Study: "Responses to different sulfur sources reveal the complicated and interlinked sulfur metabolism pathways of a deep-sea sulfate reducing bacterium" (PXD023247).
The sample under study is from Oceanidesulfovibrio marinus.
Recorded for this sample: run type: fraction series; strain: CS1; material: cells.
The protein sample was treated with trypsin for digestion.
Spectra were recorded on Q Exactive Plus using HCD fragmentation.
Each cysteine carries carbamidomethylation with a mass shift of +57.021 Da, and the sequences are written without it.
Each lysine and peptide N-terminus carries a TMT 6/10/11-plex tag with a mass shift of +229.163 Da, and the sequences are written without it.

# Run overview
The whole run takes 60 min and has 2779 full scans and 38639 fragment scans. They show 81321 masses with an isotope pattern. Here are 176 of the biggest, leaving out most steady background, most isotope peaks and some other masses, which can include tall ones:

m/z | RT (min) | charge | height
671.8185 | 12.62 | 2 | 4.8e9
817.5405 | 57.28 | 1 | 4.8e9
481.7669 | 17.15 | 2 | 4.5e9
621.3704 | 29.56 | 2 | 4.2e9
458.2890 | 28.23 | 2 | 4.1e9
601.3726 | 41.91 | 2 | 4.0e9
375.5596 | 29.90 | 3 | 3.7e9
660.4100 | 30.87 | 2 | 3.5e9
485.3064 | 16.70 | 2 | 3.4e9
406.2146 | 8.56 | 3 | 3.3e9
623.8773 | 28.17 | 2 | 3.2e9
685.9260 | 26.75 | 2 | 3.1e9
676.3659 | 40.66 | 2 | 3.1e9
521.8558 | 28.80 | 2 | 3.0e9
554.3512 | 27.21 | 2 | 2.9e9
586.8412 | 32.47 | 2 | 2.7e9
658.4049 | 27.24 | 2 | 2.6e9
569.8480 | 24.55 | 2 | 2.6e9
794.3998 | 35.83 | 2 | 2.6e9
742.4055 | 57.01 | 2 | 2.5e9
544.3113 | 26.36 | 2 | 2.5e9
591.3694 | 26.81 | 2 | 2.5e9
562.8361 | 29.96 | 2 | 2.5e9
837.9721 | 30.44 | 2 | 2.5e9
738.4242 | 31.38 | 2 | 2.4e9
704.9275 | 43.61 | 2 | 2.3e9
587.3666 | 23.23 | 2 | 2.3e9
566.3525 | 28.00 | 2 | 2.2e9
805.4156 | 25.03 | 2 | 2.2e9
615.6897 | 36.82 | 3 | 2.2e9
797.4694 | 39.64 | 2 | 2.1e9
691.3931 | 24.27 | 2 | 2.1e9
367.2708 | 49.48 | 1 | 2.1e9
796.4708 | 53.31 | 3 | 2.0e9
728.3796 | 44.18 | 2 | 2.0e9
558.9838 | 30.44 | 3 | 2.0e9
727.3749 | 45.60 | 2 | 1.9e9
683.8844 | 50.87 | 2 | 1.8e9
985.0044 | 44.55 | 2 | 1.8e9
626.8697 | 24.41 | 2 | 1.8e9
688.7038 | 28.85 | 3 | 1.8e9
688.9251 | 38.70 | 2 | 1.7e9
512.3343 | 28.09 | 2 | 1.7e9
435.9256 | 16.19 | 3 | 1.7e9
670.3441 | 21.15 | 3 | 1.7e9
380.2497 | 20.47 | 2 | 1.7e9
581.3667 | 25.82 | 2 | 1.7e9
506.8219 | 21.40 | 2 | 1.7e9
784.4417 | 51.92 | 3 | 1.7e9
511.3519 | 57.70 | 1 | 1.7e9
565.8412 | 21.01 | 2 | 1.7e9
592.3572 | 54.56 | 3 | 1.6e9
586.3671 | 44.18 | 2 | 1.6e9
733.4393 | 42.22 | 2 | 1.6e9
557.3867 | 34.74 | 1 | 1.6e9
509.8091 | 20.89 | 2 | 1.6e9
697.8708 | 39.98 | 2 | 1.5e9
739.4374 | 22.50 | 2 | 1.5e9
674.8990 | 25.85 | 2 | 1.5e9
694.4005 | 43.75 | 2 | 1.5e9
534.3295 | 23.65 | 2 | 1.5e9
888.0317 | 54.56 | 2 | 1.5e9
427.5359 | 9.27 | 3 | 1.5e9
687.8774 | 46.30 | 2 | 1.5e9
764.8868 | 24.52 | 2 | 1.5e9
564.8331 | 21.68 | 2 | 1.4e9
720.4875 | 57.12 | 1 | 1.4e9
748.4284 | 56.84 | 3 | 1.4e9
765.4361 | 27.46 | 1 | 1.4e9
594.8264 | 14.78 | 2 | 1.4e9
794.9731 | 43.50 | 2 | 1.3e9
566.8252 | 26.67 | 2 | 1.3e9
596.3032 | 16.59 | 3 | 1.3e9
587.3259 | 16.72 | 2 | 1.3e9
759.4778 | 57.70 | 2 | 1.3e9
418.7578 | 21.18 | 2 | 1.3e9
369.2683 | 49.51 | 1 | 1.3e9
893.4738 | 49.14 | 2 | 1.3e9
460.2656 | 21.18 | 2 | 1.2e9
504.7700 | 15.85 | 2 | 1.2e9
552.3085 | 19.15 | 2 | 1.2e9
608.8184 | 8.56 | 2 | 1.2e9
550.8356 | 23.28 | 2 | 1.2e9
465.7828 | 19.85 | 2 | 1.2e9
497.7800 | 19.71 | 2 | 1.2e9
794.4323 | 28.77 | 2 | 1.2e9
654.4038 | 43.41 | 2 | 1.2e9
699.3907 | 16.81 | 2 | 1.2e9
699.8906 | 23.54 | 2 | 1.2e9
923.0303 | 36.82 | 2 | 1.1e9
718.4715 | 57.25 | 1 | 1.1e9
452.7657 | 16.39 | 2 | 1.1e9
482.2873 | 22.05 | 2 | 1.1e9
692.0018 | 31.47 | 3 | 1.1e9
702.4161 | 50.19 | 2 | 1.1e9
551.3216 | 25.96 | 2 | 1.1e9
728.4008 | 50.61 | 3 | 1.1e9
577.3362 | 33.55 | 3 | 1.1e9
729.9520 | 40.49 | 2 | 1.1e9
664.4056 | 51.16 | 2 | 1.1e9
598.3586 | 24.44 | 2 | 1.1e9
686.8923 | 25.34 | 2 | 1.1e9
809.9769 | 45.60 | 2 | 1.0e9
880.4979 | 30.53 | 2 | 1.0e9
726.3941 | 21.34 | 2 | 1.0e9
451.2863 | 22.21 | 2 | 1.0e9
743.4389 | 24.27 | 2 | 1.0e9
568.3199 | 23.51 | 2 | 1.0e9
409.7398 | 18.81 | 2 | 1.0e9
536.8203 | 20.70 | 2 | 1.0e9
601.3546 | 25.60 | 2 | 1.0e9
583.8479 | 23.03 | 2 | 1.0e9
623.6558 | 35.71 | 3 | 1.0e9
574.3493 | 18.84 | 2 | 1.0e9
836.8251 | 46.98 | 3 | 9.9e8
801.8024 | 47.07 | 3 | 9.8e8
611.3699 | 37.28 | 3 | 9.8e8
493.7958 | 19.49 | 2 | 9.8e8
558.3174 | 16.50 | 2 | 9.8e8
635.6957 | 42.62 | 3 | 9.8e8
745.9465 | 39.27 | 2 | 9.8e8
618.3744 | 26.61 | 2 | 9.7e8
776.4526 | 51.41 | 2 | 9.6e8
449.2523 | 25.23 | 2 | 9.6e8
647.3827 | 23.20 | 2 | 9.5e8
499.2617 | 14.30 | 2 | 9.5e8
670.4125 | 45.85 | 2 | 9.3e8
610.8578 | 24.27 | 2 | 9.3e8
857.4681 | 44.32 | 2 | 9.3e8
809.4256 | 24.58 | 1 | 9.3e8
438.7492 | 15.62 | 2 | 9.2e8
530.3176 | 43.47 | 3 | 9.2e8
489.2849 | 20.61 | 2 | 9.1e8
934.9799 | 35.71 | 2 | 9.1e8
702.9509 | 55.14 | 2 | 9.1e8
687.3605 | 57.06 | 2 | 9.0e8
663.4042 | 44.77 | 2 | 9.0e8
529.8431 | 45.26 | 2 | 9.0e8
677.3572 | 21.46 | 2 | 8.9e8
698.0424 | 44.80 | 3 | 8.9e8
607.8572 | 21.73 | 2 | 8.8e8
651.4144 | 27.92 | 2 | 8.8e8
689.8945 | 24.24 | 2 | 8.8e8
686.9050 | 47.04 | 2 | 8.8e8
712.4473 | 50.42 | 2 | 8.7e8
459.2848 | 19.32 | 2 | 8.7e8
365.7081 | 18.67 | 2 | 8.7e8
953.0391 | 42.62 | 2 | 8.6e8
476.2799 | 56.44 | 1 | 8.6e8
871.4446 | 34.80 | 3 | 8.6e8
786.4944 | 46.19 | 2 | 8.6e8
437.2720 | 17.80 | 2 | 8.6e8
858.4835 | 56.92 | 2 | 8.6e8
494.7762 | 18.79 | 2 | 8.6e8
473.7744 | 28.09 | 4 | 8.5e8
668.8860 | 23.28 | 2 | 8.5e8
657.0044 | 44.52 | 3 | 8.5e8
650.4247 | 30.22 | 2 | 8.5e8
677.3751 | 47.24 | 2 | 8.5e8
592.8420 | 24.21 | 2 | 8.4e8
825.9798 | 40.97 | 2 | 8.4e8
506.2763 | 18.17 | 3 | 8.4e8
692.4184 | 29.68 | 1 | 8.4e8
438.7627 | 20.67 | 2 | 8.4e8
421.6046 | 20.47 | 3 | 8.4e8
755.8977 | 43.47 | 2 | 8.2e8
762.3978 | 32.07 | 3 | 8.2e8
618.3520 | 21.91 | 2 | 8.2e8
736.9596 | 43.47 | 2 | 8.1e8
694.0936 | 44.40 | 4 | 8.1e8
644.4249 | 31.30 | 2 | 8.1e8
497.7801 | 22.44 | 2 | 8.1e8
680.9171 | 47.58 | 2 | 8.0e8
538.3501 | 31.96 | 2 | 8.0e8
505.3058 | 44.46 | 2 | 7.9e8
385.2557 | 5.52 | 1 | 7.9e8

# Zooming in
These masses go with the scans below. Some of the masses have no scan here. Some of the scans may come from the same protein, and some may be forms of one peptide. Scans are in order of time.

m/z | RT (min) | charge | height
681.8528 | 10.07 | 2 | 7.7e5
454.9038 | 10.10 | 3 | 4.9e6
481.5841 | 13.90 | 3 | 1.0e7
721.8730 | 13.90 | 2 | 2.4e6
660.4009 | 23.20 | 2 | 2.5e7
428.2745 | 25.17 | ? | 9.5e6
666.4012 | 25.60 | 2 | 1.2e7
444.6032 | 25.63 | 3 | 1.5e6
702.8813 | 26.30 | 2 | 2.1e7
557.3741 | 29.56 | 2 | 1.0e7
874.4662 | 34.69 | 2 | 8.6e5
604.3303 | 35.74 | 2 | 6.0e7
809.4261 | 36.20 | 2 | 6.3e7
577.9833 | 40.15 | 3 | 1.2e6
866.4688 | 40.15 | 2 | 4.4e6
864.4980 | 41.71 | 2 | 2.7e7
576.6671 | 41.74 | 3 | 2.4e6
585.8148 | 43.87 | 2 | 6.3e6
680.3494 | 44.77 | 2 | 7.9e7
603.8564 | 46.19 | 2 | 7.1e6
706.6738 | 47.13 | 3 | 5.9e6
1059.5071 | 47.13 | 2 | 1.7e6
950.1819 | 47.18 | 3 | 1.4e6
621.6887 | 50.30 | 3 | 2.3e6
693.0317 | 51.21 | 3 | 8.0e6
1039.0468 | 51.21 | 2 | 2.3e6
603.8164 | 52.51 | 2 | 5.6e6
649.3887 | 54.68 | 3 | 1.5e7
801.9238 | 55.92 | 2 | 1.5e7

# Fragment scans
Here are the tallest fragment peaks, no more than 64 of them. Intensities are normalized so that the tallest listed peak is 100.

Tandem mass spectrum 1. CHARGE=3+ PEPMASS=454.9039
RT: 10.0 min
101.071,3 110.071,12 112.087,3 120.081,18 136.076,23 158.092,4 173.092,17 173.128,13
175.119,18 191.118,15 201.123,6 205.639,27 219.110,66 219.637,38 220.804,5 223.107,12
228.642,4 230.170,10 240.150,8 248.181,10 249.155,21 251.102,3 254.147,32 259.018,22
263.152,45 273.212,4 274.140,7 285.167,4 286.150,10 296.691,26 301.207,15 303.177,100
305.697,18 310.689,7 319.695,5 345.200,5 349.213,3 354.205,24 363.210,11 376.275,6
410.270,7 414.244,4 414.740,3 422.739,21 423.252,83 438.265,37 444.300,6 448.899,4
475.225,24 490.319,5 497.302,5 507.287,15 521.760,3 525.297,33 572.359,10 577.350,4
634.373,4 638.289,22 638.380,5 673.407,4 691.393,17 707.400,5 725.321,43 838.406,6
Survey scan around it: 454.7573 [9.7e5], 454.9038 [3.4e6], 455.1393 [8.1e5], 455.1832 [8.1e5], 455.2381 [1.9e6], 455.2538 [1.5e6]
Proposed peptide: AHSLSYGDQR (99%)
From: ABC transporter ATP-binding protein (DQK91_13010, A0A6P1ZGD5)
Ion assignments: imm(Q) = 101.071, imm(H) = 110.071, imm(R-NH3) = 112.087, imm(Y) = 136.076, y1-NH3 = 158.092, int. SL-CO = 173.128, y1 = 175.119, int. SL = 201.123, b2^2 = 219.637, int. SY-CO = 223.107, tag ion = 230.170, int. SY = 251.102, b3-H2O^2 = 254.147, b3^2 = 263.152, a1 = 273.212, y2-H2O = 285.167, y2-NH3 = 286.150, b1 = 301.207, y2 = 303.177, b4-H2O^2 = 310.689, b4^2 = 319.695, b5-H2O^2 = 354.205, b5^2 = 363.210, a2 = 410.270, b2 = 438.265, precursor-H2O^3 = 448.899, y4 = 475.225, a3 = 497.302, b3-H2O = 507.287, b8-H2O^2 = 521.760, b3 = 525.297, y5 = 638.289, b4 = 638.380, b5-H2O = 707.400, y6 = 725.321, y7 = 838.406

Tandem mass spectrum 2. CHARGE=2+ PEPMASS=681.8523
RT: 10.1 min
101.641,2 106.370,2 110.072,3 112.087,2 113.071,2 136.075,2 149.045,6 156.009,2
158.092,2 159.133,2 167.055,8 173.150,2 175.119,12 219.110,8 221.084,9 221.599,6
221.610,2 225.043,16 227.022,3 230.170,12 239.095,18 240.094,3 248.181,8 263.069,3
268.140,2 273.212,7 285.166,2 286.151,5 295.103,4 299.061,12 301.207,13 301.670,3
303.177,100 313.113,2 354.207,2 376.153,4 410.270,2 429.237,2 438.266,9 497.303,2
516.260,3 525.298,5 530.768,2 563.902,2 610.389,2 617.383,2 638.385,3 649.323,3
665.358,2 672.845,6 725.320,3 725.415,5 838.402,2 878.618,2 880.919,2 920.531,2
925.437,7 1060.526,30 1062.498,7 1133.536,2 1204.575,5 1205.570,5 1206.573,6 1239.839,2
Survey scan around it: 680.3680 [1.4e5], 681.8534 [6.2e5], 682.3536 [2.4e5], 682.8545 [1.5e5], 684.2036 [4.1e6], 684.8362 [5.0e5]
The same neutral mass as scan 1, at another charge and at about the same time. Shared peaks include scan 1's b1, b2, b3, b4, y1, y2, y6 and y7.
Proposed peptide: AHSLSYGDQR (99%)
From: ABC transporter ATP-binding protein (DQK91_13010, A0A6P1ZGD5)
Ion assignments: imm(H) = 110.072, imm(R-NH3) = 112.087, imm(Y) = 136.075, y1-NH3 = 158.092, y1 = 175.119, tag ion = 230.170, a1 = 273.212, y2-H2O = 285.166, y2-NH3 = 286.151, b1 = 301.207, y2 = 303.177, b5-H2O^2 = 354.207, a2 = 410.270, b2 = 438.266, a3 = 497.303, b3 = 525.298, b8^2 = 530.768, a4 = 610.389, b4 = 638.385, precursor-H2O^2 = 672.845, y6 = 725.320, b5 = 725.415, y7 = 838.402, y8 = 925.437, b8 = 1060.526, y9 = 1062.498

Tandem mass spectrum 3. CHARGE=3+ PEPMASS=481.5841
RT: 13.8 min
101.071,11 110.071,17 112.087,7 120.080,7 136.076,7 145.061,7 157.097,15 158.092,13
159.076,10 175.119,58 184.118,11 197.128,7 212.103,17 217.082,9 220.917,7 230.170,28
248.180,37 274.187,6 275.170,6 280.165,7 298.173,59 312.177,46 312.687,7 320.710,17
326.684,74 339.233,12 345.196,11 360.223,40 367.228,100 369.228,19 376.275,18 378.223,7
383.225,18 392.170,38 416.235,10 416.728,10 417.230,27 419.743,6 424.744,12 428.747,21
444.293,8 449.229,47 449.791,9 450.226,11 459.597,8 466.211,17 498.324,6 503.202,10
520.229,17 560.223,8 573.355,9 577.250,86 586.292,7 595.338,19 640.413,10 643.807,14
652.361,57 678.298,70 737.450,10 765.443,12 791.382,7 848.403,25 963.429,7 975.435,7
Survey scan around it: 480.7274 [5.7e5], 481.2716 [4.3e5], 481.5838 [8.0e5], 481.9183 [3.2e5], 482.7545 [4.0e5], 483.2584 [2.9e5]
Proposed peptide: HIN[Deamidated]GLTGQGCR (99%)
From: CobW/HypB/UreG nucleotide-binding domain-containing protein (E8L03_11715, A0ABX6NH10)
Ion assignments: imm(Q) = 101.071, imm(H) = 110.071, imm(R-NH3) = 112.087, y1-NH3 = 158.092, int. TG = 159.076, y1 = 175.119, b1^2 = 184.118, tag ion = 230.170, b3^2 = 298.173, b4^2 = 326.684, a1 = 339.233, b1 = 367.228, b5^2 = 383.225, y3 = 392.170, b6-H2O^2 = 424.744, y4-NH3 = 503.202, y4 = 520.229, y5-NH3 = 560.223, y5 = 577.250, b3 = 595.338, b4 = 652.361, y6 = 678.298, a5 = 737.450, b5 = 765.443, y7 = 791.382, y8 = 848.403, y9 = 963.429

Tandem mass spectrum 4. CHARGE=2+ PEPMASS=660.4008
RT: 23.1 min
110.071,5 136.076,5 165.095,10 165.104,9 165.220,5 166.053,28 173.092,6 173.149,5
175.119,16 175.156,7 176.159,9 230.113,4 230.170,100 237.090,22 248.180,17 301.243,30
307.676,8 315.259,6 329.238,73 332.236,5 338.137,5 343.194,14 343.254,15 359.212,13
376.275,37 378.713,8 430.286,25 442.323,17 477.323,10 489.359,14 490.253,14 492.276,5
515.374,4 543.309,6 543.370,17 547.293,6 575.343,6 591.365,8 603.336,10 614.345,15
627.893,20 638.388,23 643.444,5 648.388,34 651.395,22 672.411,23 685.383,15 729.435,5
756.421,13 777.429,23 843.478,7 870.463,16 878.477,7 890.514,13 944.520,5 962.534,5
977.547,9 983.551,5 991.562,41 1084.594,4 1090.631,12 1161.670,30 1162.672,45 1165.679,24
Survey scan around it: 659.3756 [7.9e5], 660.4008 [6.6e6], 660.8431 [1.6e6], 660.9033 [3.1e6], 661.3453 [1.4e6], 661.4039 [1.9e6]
Proposed peptide: VTIEGNTK (99%)
From: Outer membrane protein assembly factor BamA (bamA, A0A6P1ZCM2)
Ion assignments: tag ion = 230.170, a1 = 301.243, b1 = 329.238, y1 = 376.275, b2 = 430.286, y2 = 477.323, a3 = 515.374, b3 = 543.370, y3 = 591.365, y4 = 648.388, precursor-H2O^2 = 651.395, b4 = 672.411, b5 = 729.435, y5 = 777.429, b6 = 843.478, y6 = 890.514, b7 = 944.520, y7 = 991.562

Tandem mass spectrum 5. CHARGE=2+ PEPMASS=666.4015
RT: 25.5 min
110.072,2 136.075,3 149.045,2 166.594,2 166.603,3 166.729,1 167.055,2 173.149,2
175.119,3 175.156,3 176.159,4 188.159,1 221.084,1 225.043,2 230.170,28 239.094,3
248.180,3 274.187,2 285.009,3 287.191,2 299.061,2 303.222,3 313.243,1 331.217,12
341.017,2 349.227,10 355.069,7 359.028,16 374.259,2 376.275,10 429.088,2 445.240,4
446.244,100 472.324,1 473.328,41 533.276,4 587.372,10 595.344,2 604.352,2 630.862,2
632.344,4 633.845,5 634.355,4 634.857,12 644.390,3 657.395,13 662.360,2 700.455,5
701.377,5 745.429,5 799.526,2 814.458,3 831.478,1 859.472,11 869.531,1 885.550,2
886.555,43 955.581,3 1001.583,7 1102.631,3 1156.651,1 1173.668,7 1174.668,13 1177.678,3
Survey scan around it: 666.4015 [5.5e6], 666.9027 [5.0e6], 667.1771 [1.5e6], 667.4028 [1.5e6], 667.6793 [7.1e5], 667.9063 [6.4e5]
Proposed peptide: TN[Deamidated]SVLNPK (99%)
From: Outer membrane protein assembly factor BamA (bamA, A0A6P1ZCM2)
Ion assignments: tag ion = 230.170, a1 = 303.222, b1 = 331.217, y1 = 376.275, b2 = 446.244, y2 = 473.328, b3 = 533.276, y3 = 587.372, a4 = 604.352, b4 = 632.344, precursor-H2O^2 = 657.395, y4 = 700.455, b5 = 745.429, y5 = 799.526, a6 = 831.478, b6 = 859.472, y6-NH3 = 869.531, y6 = 886.555, y7 = 1001.583

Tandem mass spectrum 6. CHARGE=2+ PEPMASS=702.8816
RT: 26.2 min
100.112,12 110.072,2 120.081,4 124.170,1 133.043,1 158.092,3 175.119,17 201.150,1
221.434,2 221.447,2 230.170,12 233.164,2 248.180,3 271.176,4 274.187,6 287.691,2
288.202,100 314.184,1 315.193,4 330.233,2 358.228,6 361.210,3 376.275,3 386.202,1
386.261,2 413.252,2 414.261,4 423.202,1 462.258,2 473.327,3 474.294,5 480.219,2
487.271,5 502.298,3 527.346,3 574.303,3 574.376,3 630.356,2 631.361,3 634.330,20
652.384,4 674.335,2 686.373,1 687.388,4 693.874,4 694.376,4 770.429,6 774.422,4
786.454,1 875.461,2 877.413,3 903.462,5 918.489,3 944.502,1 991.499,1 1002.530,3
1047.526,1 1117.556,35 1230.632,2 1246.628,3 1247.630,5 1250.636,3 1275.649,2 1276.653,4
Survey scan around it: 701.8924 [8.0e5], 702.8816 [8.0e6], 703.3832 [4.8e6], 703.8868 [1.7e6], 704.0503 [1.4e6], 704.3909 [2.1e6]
Proposed peptide: QESLSEVDIR (99%)
From: HTH merR-type domain-containing protein (DQK91_03845, A0A6P1ZL34)
Ion assignments: y1-NH3 = 158.092, y1 = 175.119, tag ion = 230.170, y2-NH3 = 271.176, y2 = 288.202, a1 = 330.233, b1 = 358.228, y3-NH3 = 386.202, b2 = 487.271, y4 = 502.298, b3 = 574.303, b4 = 687.388, precursor-H2O^2 = 693.874, precursor-H2O^2 isotope = 694.376, b5 = 774.422, a6 = 875.461, b6 = 903.462, y8 = 918.489, b7 = 1002.530, y9 = 1047.526, b8 = 1117.556, b9 = 1230.632

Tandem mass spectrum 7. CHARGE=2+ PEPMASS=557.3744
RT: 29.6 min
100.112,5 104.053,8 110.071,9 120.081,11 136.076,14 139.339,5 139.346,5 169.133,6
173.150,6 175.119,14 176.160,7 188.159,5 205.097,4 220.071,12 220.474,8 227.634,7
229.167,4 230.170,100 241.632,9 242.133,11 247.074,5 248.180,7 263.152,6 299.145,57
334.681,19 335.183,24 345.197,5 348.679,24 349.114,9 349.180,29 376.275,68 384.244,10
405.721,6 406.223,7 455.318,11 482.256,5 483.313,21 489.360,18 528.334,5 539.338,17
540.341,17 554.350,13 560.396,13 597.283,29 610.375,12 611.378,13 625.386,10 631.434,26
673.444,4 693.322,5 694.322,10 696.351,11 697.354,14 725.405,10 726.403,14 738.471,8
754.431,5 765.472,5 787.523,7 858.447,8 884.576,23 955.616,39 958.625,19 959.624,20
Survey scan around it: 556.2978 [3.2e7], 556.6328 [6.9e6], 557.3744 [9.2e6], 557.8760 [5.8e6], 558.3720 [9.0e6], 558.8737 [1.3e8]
Proposed peptide: PGVAALK (99%)
From: Single-stranded-DNA-specific exonuclease RecJ (recJ, A0A6P1ZB21)
Ion assignments: tag ion = 230.170, y1 = 376.275, b2 = 384.244, a3 = 455.318, b3 = 483.313, y2 = 489.360, b4 = 554.350, y3 = 560.396, b5 = 625.386, y4 = 631.434, b6 = 738.471, y6 = 787.523

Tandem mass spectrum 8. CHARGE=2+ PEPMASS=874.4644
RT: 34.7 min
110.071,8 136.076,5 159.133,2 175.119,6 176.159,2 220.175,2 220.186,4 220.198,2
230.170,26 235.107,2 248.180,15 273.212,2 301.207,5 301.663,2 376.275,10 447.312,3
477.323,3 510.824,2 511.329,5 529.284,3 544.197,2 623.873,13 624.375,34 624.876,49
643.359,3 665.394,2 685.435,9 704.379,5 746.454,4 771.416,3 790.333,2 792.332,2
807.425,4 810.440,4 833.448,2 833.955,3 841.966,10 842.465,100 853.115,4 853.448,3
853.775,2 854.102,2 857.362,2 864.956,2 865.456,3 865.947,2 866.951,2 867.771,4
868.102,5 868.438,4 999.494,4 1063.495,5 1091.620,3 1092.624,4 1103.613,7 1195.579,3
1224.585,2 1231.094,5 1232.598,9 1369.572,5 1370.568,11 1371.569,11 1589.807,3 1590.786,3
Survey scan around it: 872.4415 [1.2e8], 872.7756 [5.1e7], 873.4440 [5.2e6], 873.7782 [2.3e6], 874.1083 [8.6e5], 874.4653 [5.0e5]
Proposed peptide: AM[Oxidation]LESNGDIAAVVGR (60%)
From: Selenide, water dikinase (selD, A0A6P1ZGE6), if the peptide is right
Ion assignments: y1 = 175.119, tag ion = 230.170, a1 = 273.212, b1 = 301.207, y7 = 685.435, precursor-CH4SO^2 = 842.465, precursor-H2O^2 = 865.456, precursor-NH3^2 = 865.947, b8-CH4SO = 999.494, b8 = 1063.495

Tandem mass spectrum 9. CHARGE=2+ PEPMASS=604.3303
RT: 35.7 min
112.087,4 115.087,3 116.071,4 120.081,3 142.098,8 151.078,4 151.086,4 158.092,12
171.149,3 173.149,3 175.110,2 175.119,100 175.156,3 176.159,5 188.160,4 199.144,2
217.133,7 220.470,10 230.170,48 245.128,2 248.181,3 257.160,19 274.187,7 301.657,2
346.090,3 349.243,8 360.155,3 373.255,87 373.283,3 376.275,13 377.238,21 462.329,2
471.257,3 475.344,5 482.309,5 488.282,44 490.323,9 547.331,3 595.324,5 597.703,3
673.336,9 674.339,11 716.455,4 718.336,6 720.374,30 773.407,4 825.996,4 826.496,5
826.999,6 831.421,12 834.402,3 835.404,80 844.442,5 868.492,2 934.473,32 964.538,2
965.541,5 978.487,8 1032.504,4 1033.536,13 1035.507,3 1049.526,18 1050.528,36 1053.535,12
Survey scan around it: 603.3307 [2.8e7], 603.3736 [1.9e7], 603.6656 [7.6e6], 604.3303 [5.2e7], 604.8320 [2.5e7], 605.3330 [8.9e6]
Proposed peptide: FLDDDVVR (99%)
From: Outer membrane protein assembly factor BamA (bamA, A0A6P1ZCM2)
Ion assignments: imm(R-NH3) = 112.087, imm(F) = 120.081, y1-NH3 = 158.092, int. VV-CO = 171.149, y1 = 175.119, int. VV = 199.144, tag ion = 230.170, y2-NH3 = 257.160, y2 = 274.187, int. DDD = 346.090, a1 = 349.243, y3 = 373.255, b1 = 377.238, a2 = 462.329, y4-NH3 = 471.257, y4 = 488.282, b2 = 490.323, precursor-H2O^2 = 595.324, y6 = 718.336, b4 = 720.374, y7 = 831.421, b5 = 835.404, b6 = 934.473, b7 = 1033.536

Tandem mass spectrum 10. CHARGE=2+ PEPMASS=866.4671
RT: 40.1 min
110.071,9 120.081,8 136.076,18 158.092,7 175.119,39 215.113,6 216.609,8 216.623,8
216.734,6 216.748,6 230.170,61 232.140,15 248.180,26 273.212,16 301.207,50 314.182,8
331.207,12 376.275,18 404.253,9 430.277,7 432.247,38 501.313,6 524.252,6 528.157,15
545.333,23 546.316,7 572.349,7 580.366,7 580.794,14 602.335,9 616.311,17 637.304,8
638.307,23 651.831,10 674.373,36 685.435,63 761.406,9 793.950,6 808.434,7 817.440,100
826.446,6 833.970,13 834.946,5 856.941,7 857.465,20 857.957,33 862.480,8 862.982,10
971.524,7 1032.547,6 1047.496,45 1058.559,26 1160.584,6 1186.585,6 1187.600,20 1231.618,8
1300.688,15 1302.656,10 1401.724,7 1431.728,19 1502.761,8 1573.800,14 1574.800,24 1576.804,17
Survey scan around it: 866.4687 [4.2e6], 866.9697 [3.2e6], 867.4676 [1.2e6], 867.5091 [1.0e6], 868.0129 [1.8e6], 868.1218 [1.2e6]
Proposed peptide: AMLESNGDIAAVVGR (99%)
From: Selenide, water dikinase (selD, A0A6P1ZGE6)
Ion assignments: y1-NH3 = 158.092, y1 = 175.119, y2-NH3 = 215.113, tag ion = 230.170, y2 = 232.140, a1 = 273.212, b1 = 301.207, y3-NH3 = 314.182, y3 = 331.207, a2 = 404.253, y4 = 430.277, b2 = 432.247, y5 = 501.313, b3 = 545.333, y6 = 572.349, b4 = 674.373, y7 = 685.435, b5 = 761.406, precursor-H2O^2 = 857.465, precursor-NH3^2 = 857.957, y10 = 971.524, b8 = 1047.496, y11 = 1058.559, b9 = 1160.584, y12 = 1187.600, b10 = 1231.618, y13 = 1300.688, b11 = 1302.656, b12 = 1401.724, y14 = 1431.728

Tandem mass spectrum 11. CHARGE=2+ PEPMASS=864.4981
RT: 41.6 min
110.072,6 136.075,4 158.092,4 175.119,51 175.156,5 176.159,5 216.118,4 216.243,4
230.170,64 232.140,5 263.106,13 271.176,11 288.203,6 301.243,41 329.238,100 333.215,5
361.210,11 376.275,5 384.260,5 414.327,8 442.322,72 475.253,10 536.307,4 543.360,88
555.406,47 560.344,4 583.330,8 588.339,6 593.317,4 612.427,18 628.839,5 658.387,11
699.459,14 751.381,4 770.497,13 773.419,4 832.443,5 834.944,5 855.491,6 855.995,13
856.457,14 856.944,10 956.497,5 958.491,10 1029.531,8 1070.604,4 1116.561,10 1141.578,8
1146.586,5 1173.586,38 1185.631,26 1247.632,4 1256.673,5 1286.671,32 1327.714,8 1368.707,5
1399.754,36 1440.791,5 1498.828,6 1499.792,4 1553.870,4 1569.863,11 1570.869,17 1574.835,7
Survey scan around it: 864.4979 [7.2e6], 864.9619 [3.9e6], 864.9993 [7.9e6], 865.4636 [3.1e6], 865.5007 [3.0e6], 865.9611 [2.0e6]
Proposed peptide: VILGSAGNEDAAILR (99%)
From: Selenide, water dikinase (selD, A0A6P1ZGE6)
Ion assignments: y1-NH3 = 158.092, y1 = 175.119, tag ion = 230.170, y2-NH3 = 271.176, y2 = 288.203, a1 = 301.243, b1 = 329.238, y3-NH3 = 384.260, a2 = 414.327, b2 = 442.322, y5 = 543.360, b3 = 555.406, b4 = 612.427, y6 = 658.387, b5 = 699.459, b6 = 770.497, precursor-H2O^2 = 855.491, y9 = 958.491, y10 = 1029.531, b9 = 1070.604, y11 = 1116.561, y12 = 1173.586, b10 = 1185.631, b11 = 1256.673, y13 = 1286.671, b12 = 1327.714, y14 = 1399.754, b13 = 1440.791, b14 = 1553.870

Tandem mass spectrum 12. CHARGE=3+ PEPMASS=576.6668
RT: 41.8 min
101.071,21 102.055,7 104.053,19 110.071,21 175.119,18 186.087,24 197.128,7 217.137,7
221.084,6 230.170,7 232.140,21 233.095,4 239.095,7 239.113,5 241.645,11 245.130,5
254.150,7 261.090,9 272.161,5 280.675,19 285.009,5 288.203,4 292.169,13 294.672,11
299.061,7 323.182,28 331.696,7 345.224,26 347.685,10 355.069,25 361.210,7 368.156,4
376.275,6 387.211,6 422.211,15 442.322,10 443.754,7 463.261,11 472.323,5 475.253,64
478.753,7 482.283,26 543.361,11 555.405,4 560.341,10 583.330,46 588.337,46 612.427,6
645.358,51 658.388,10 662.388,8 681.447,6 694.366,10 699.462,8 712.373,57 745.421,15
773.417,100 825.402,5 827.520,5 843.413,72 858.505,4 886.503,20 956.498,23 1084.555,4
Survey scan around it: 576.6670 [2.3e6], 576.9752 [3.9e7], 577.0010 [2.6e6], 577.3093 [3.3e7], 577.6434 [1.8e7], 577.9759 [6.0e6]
Same neutral mass as scan 11, in a different charge state and at about the same time. Shared peaks include scan 11's b2, b3, b4, b5, y1, y2, y5 and y6.
Proposed peptide: VILGSAGNEDAAILR (90%)
From: Selenide, water dikinase (selD, A0A6P1ZGE6)
Ion assignments: imm(E) = 102.055, y1 = 175.119, tag ion = 230.170, y2 = 288.203, b2 = 442.322, y4 = 472.323, y5 = 543.361, b3 = 555.405, b4 = 612.427, y6 = 658.388, b5-H2O = 681.447, b5 = 699.462, b7 = 827.520
Apparently also in the isolation window: MNIGQIMETHLGR [z=3] - y2 = 232.140, y3 = 345.224, b2 = 475.253, y4 = 482.283, y5 = 583.330, b3 = 588.337, b4 = 645.358, y6 = 712.373, b5 = 773.417, y7 = 843.413, b6 = 886.503, y8 = 956.498, y9 = 1084.555

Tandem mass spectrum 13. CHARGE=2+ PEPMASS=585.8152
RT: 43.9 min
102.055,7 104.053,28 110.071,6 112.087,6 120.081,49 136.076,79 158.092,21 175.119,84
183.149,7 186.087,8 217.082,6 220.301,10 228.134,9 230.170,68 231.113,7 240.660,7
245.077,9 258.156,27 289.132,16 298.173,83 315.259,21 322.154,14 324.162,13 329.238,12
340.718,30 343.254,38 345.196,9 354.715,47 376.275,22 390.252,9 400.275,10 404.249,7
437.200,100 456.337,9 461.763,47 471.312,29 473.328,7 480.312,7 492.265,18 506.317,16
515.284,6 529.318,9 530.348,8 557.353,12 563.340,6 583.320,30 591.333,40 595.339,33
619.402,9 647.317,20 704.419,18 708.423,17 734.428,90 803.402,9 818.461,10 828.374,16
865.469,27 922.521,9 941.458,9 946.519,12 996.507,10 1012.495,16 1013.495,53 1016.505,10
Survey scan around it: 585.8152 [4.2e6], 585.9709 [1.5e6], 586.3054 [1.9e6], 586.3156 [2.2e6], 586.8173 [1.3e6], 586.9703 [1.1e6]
Proposed peptide: LYLDMMR (99%)
From: ATP-dependent DNA ligase (DQK91_17135, A0A6P1ZCJ7)
Ion assignments: imm(M) = 104.053, imm(R-NH3) = 112.087, imm(Y) = 136.076, y1-NH3 = 158.092, y1 = 175.119, tag ion = 230.170, y2-NH3 = 289.132, a1 = 315.259, b1 = 343.254, y3 = 437.200, b2 = 506.317, b3 = 619.402, b4 = 734.428, y6 = 828.374, b5 = 865.469, b6 = 996.507
Apparently also in the isolation window: DFVINAGYPLDM[Oxidation]R [z=3] - y2 = 322.154, b2 = 492.265, b3 = 591.333, y5 = 647.317, b4 = 704.419, b5 = 818.461, b7 = 946.519

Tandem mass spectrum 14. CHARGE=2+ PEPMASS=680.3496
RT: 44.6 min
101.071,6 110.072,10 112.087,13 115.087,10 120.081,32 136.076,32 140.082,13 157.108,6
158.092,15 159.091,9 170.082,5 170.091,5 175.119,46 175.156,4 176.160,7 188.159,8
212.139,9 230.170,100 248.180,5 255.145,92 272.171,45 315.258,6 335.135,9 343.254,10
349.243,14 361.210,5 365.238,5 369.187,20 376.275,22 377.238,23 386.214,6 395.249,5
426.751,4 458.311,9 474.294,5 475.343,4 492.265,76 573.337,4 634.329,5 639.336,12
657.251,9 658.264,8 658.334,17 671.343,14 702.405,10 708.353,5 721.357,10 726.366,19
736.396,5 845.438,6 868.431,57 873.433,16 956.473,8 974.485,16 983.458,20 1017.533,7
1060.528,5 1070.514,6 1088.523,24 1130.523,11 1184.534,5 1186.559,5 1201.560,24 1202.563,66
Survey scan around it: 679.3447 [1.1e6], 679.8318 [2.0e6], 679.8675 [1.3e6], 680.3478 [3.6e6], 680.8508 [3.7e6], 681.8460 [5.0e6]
Proposed peptide: FDFSFTNPR (99%)
From: Outer membrane protein assembly factor BamA (bamA, A0A6P1ZCM2)
Ion assignments: imm(R-NH3) = 112.087, imm(F) = 120.081, y1-H2O = 157.108, y1-NH3 = 158.092, y1 = 175.119, tag ion = 230.170, y2-NH3 = 255.145, y2 = 272.171, a1 = 349.243, y3-NH3 = 369.187, b1 = 377.238, y3 = 386.214, b2 = 492.265, y5 = 634.329, b3 = 639.336, precursor-H2O^2 = 671.343, b4-H2O = 708.353, y6 = 721.357, b4 = 726.366, a5 = 845.438, y7 = 868.431, b5 = 873.433, b6-H2O = 956.473, b6 = 974.485, y8 = 983.458, a7 = 1060.528, b7-H2O = 1070.514, b7 = 1088.523

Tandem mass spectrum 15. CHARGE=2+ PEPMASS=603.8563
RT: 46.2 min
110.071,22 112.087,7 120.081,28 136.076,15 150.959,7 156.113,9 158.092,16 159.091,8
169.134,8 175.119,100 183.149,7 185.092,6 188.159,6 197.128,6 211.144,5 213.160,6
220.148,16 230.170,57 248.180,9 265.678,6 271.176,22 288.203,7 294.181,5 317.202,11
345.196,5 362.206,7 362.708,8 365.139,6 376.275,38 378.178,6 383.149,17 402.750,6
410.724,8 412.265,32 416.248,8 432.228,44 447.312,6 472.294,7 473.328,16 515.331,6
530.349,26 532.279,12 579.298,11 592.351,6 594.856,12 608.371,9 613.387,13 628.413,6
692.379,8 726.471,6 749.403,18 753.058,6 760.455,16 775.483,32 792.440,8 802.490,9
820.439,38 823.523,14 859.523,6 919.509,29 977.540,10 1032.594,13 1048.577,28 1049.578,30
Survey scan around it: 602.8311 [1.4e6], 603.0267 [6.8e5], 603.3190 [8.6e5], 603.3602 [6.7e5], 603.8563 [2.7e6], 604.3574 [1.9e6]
Proposed peptide: SN[Deamidated]FLGAVLR (99%)
From: ABC transporter ATP-binding protein (DQK91_13010, A0A6P1ZGD5)
Ion assignments: imm(R-NH3) = 112.087, imm(F) = 120.081, y1-NH3 = 158.092, y1 = 175.119, int. VL = 213.160, tag ion = 230.170, y2-NH3 = 271.176, y2 = 288.203, b1 = 317.202, b2 = 432.228, y5 = 515.331, b3 = 579.298, precursor-H2O^2 = 594.856, y6 = 628.413, b4 = 692.379, b5 = 749.403, y7 = 775.483, a6 = 792.440, b6 = 820.439, b7 = 919.509, b8 = 1032.594

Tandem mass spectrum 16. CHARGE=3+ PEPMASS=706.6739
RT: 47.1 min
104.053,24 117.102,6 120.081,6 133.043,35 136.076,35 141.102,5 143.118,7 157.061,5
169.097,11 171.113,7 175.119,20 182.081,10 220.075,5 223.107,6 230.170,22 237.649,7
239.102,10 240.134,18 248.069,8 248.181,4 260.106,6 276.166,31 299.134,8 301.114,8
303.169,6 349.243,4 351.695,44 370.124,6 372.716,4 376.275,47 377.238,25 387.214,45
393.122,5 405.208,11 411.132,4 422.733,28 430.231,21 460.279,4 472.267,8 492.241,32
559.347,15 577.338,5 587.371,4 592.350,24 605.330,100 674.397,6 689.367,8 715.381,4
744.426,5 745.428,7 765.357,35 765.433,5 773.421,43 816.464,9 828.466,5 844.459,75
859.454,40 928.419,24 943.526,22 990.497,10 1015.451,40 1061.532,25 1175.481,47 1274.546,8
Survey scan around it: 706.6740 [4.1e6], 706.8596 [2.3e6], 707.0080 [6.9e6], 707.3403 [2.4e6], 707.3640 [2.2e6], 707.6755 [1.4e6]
Proposed peptide: FPMPAAVCSYCLSETR (99%)
From: CobW/HypB/UreG nucleotide-binding domain-containing protein (E8L03_11715, A0ABX6NH10)
Ion assignments: imm(M) = 104.053, imm(F) = 120.081, imm(C(cam)) = 133.043, imm(Y) = 136.076, int. PA-CO = 141.102, int. AV-CO = 143.118, int. PA = 169.097, int. AV = 171.113, y1 = 175.119, int. CS-CO = 220.075, tag ion = 230.170, int. PAA = 240.134, int. CS = 248.069, int. VC = 260.106, y2 = 276.166, y5^2 = 303.169, a1 = 349.243, b1 = 377.238, int. CSY-H2O = 393.122, y3 = 405.208, int. CSY = 411.132, y4 = 492.241, a3 = 577.338, b3 = 605.330, a5 = 745.428, y6 = 765.357, b5 = 773.421, a6 = 816.464, b6 = 844.459, y7 = 928.419, b7 = 943.526, y8 = 1015.451, y9 = 1175.481, y10 = 1274.546

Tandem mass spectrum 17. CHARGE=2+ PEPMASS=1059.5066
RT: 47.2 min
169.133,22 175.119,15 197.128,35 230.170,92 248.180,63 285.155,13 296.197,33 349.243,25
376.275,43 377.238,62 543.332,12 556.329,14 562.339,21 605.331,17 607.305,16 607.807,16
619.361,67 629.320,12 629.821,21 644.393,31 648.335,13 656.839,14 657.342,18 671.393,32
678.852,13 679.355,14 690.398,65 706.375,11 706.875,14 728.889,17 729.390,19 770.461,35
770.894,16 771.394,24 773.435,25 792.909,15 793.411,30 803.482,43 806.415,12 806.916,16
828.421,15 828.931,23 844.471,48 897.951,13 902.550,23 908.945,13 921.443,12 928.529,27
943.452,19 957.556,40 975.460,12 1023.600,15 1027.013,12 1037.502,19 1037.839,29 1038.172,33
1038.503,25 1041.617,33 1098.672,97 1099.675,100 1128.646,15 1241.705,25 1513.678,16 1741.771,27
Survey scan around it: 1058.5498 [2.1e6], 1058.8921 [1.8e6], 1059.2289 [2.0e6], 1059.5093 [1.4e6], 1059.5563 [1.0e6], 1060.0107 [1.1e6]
The same neutral mass as scan 16, in a different charge state and at about the same time. The peaks in common include scan 16's b1, b3 and y1.
Proposed peptide: FPMPAAVCSYCLSETR (90%)
From: CobW/HypB/UreG nucleotide-binding domain-containing protein (E8L03_11715, A0ABX6NH10)
Ion assignments: y1 = 175.119, tag ion = 230.170, a1 = 349.243, b1 = 377.238, b3 = 605.331, b11 = 1513.678, y15 = 1741.771

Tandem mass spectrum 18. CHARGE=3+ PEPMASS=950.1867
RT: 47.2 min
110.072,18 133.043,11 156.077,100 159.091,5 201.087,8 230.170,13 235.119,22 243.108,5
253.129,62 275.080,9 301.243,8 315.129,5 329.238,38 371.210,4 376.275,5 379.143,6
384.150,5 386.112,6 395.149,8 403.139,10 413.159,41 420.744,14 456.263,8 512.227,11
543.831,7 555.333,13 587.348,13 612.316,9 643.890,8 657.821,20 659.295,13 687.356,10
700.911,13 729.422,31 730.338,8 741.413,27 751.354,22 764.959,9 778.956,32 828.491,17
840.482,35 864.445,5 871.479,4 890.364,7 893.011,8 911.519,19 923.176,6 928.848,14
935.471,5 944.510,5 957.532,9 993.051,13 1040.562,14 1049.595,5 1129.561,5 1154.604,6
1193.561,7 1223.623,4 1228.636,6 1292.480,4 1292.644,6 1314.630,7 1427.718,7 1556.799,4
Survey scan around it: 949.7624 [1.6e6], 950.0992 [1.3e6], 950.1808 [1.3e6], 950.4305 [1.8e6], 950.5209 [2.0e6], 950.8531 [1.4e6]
Proposed peptide: AKEEGISLNGVVEEALPNAM[Oxidation]FR (99%)
From: Translation initiation factor IF-1 (infA, A0A6P1ZG19)
Ion assignments: tag ion = 230.170, b6^2 = 543.831, b7^2 = 587.348, b8^2 = 643.890, y6-CH4SO = 687.356, b9^2 = 700.911, b10^2 = 729.422, y6 = 751.354, b11^2 = 778.956, b12^2 = 828.491, y7 = 864.445, y8-CH4SO = 871.479, b13^2 = 893.011, precursor-CH4SO^3 = 928.848, y8 = 935.471, precursor-NH3^3 = 944.510, b14^2 = 957.532, b15^2 = 993.051, b16^2 = 1049.595, y10-CH4SO = 1129.561, y10 = 1193.561, y11-CH4SO = 1228.636

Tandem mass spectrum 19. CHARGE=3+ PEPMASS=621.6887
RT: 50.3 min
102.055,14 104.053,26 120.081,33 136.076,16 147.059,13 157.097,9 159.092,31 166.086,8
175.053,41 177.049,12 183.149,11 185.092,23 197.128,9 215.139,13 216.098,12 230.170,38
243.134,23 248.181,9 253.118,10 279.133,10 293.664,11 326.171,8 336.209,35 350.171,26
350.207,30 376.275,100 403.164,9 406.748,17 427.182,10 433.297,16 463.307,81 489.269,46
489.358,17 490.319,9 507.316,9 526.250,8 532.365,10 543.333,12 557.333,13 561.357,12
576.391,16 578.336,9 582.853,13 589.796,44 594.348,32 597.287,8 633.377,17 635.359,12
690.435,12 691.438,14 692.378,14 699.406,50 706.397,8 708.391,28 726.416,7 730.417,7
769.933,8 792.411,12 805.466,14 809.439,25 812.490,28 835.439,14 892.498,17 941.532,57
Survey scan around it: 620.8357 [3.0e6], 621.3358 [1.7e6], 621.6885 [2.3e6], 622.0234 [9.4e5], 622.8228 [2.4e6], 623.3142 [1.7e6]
Proposed peptide: MQPILEITNMSK (99%)
From: ABC transporter ATP-binding protein (DQK91_13010, A0A6P1ZGD5)
Ion assignments: imm(E) = 102.055, imm(M) = 104.053, tag ion = 230.170, y1 = 376.275, y2 = 463.307, b2 = 489.269, y3 = 594.348, b4 = 699.406, y4 = 708.391, y5-NH3 = 792.411, y5 = 809.439, b5 = 812.490, b6 = 941.532

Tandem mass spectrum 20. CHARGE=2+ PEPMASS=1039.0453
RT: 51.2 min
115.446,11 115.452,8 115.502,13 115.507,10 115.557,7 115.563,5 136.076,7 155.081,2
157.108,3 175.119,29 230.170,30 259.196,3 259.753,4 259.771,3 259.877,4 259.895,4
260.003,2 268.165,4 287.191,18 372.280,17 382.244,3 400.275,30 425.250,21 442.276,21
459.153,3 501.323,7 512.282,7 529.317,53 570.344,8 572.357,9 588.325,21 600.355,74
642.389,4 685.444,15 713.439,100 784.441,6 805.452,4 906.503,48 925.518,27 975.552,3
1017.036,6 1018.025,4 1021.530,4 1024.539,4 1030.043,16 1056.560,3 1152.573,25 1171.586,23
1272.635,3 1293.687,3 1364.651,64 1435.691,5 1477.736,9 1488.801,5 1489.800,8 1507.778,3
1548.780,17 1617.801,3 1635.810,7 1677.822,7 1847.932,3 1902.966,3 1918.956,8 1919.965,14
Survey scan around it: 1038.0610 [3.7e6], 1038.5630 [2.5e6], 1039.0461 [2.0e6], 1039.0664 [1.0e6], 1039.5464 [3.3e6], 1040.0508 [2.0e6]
Proposed peptide: GIEALPDMDTYLSPGLR (99%)
From: Single-stranded-DNA-specific exonuclease RecJ (recJ, A0A6P1ZB21)
Ion assignments: imm(Y) = 136.076, int. PG = 155.081, y1-H2O = 157.108, y1 = 175.119, tag ion = 230.170, a1 = 259.196, int. PGL = 268.165, b1 = 287.191, a2 = 372.280, b2 = 400.275, y4-NH3 = 425.250, y4 = 442.276, int. PDMD = 459.153, a3 = 501.323, y5-NH3 = 512.282, b3 = 529.317, a4 = 572.357, b4 = 600.355, y6 = 642.389, a5 = 685.444, b5 = 713.439, y7 = 805.452, y8 = 906.503, b7 = 925.518, y9 = 1021.530, precursor-H2O^2 = 1030.043, b8 = 1056.560, y10 = 1152.573, b9 = 1171.586, b10 = 1272.635, y12 = 1364.651, b11 = 1435.691, y13 = 1477.736, b12 = 1548.780, b13-H2O = 1617.801, b13 = 1635.810, y15 = 1677.822, b16 = 1902.966

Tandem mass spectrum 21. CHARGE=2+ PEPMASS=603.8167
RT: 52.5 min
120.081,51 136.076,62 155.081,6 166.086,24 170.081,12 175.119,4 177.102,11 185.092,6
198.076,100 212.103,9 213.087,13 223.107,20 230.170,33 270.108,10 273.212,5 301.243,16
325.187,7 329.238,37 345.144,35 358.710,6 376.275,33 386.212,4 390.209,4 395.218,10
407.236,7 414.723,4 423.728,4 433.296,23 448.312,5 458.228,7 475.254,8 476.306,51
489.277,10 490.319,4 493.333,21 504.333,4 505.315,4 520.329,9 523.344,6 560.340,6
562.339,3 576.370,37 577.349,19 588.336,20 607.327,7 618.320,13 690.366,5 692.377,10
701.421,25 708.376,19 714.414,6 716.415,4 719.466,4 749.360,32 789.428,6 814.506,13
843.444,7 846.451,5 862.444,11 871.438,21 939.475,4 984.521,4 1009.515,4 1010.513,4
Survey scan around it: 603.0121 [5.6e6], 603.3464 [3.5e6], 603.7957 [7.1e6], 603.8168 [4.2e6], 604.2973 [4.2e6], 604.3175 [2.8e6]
Proposed peptide: VYDTYLGF (98%)
From: Outer membrane protein assembly factor BamA (bamA, A0A6P1ZCM2)
Ion assignments: imm(F) = 120.081, imm(Y) = 136.076, y1 = 166.086, y2 = 223.107, tag ion = 230.170, a1 = 301.243, b1 = 329.238, b3 = 607.327, b4-H2O = 690.366, b4 = 708.376, a5 = 843.444, b5 = 871.438, b6 = 984.521

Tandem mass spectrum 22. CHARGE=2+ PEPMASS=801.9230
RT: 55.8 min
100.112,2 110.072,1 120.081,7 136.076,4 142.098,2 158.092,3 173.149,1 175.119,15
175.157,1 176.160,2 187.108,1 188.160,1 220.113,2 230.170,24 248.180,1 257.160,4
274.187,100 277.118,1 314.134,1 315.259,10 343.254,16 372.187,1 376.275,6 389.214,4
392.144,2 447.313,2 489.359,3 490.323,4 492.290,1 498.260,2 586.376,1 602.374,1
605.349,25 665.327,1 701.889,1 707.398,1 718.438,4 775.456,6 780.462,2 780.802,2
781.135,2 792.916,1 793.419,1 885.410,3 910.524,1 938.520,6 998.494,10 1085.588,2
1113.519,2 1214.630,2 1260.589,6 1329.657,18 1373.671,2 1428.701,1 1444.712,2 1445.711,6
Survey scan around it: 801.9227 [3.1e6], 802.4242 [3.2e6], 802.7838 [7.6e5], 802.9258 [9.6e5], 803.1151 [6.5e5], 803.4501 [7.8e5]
Proposed peptide: IFDLGYFEDVR (99%)
From: Outer membrane protein assembly factor BamA (bamA, A0A6P1ZCM2)
Ion assignments: imm(F) = 120.081, imm(Y) = 136.076, y1-NH3 = 158.092, y1 = 175.119, tag ion = 230.170, y2-NH3 = 257.160, y2 = 274.187, int. FE = 277.118, a1 = 315.259, b1 = 343.254, y3-NH3 = 372.187, y3 = 389.214, int. FED = 392.144, b2 = 490.323, b3 = 605.349, y5 = 665.327, b4 = 718.438, b5 = 775.456, precursor-H2O^2 = 792.916, precursor-H2O^2 isotope = 793.419, y7 = 885.410, a6 = 910.524, b6 = 938.520, y8 = 998.494, b7 = 1085.588, y9 = 1113.519, b8 = 1214.630, y10 = 1260.589, b9 = 1329.657

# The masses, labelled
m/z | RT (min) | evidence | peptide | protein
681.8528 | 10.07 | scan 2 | AHSLSYGDQR | ABC transporter ATP-binding protein (A0A6P1ZGD5)
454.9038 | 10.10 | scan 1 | AHSLSYGDQR | ABC transporter ATP-binding protein (A0A6P1ZGD5)
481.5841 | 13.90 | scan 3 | HIN[Deamidated]GLTGQGCR | CobW/HypB/UreG nucleotide-binding domain-containing protein (A0ABX6NH10)
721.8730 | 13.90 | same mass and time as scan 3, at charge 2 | HIN[Deamidated]GLTGQGCR | CobW/HypB/UreG nucleotide-binding domain-containing protein (A0ABX6NH10)
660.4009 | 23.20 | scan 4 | VTIEGNTK | bamA
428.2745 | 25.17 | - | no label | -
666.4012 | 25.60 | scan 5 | TN[Deamidated]SVLNPK | bamA
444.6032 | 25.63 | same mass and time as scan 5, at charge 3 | TN[Deamidated]SVLNPK | bamA
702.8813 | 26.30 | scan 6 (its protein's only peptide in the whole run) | QESLSEVDIR | HTH merR-type domain-containing protein (A0A6P1ZL34) (rests on one peptide)
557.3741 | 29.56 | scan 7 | PGVAALK | recJ
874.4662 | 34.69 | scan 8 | AM[Oxidation]LESNGDIAAVVGR (uncertain) | selD, if the peptide is right
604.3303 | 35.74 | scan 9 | FLDDDVVR | bamA
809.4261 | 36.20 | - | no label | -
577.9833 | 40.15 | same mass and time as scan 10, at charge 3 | AMLESNGDIAAVVGR | selD
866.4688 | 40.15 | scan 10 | AMLESNGDIAAVVGR | selD
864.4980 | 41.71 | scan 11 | VILGSAGNEDAAILR | selD
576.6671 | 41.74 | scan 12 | VILGSAGNEDAAILR | selD
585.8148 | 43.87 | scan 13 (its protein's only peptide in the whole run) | LYLDMMR | ATP-dependent DNA ligase (A0A6P1ZCJ7) (rests on one peptide)
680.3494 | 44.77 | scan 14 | FDFSFTNPR | bamA
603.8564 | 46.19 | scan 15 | SN[Deamidated]FLGAVLR | ABC transporter ATP-binding protein (A0A6P1ZGD5)
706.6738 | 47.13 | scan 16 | FPMPAAVCSYCLSETR | CobW/HypB/UreG nucleotide-binding domain-containing protein (A0ABX6NH10)
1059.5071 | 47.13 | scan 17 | FPMPAAVCSYCLSETR | CobW/HypB/UreG nucleotide-binding domain-containing protein (A0ABX6NH10)
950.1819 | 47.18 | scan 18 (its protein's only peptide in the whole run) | AKEEGISLNGVVEEALPNAM[Oxidation]FR | infA (rests on one peptide)
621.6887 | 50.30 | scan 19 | MQPILEITNMSK | ABC transporter ATP-binding protein (A0A6P1ZGD5)
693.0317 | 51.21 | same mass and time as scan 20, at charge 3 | GIEALPDMDTYLSPGLR | recJ
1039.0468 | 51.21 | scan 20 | GIEALPDMDTYLSPGLR | recJ
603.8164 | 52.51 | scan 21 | VYDTYLGF | bamA
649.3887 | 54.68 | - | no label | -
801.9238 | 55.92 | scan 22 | IFDLGYFEDVR | bamA

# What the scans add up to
- Scans 1, 2, 15 and 19: 3 peptides of ABC transporter ATP-binding protein (DQK91_13010, A0A6P1ZGD5). These scans cover residues 1-12, 117-125 and 157-166 of its 264 residues.
- Scans 3, 16 and 17: 2 peptides of CobW/HypB/UreG nucleotide-binding domain-containing protein (E8L03_11715, A0ABX6NH10). These scans cover residues 165-175 and 197-212 of its 233 residues.
- Scans 4, 5, 9, 14, 21 and 22: 6 peptides of Outer membrane protein assembly factor BamA (bamA, A0A6P1ZCM2). These scans cover residues 175-182, 205-215, 261-268, 496-503 and 612-628 of its 892 residues.
- Scans 7 and 20: 2 peptides of Single-stranded-DNA-specific exonuclease RecJ (recJ, A0A6P1ZB21). These scans cover residues 45-61 and 271-277 of its 581 residues.
- Scans 10, 11 and 12: 2 peptides of Selenide, water dikinase (selD, A0A6P1ZGE6). These scans cover residues 42-56 and 328-342 of its 357 residues. Scan 8 may belong here too.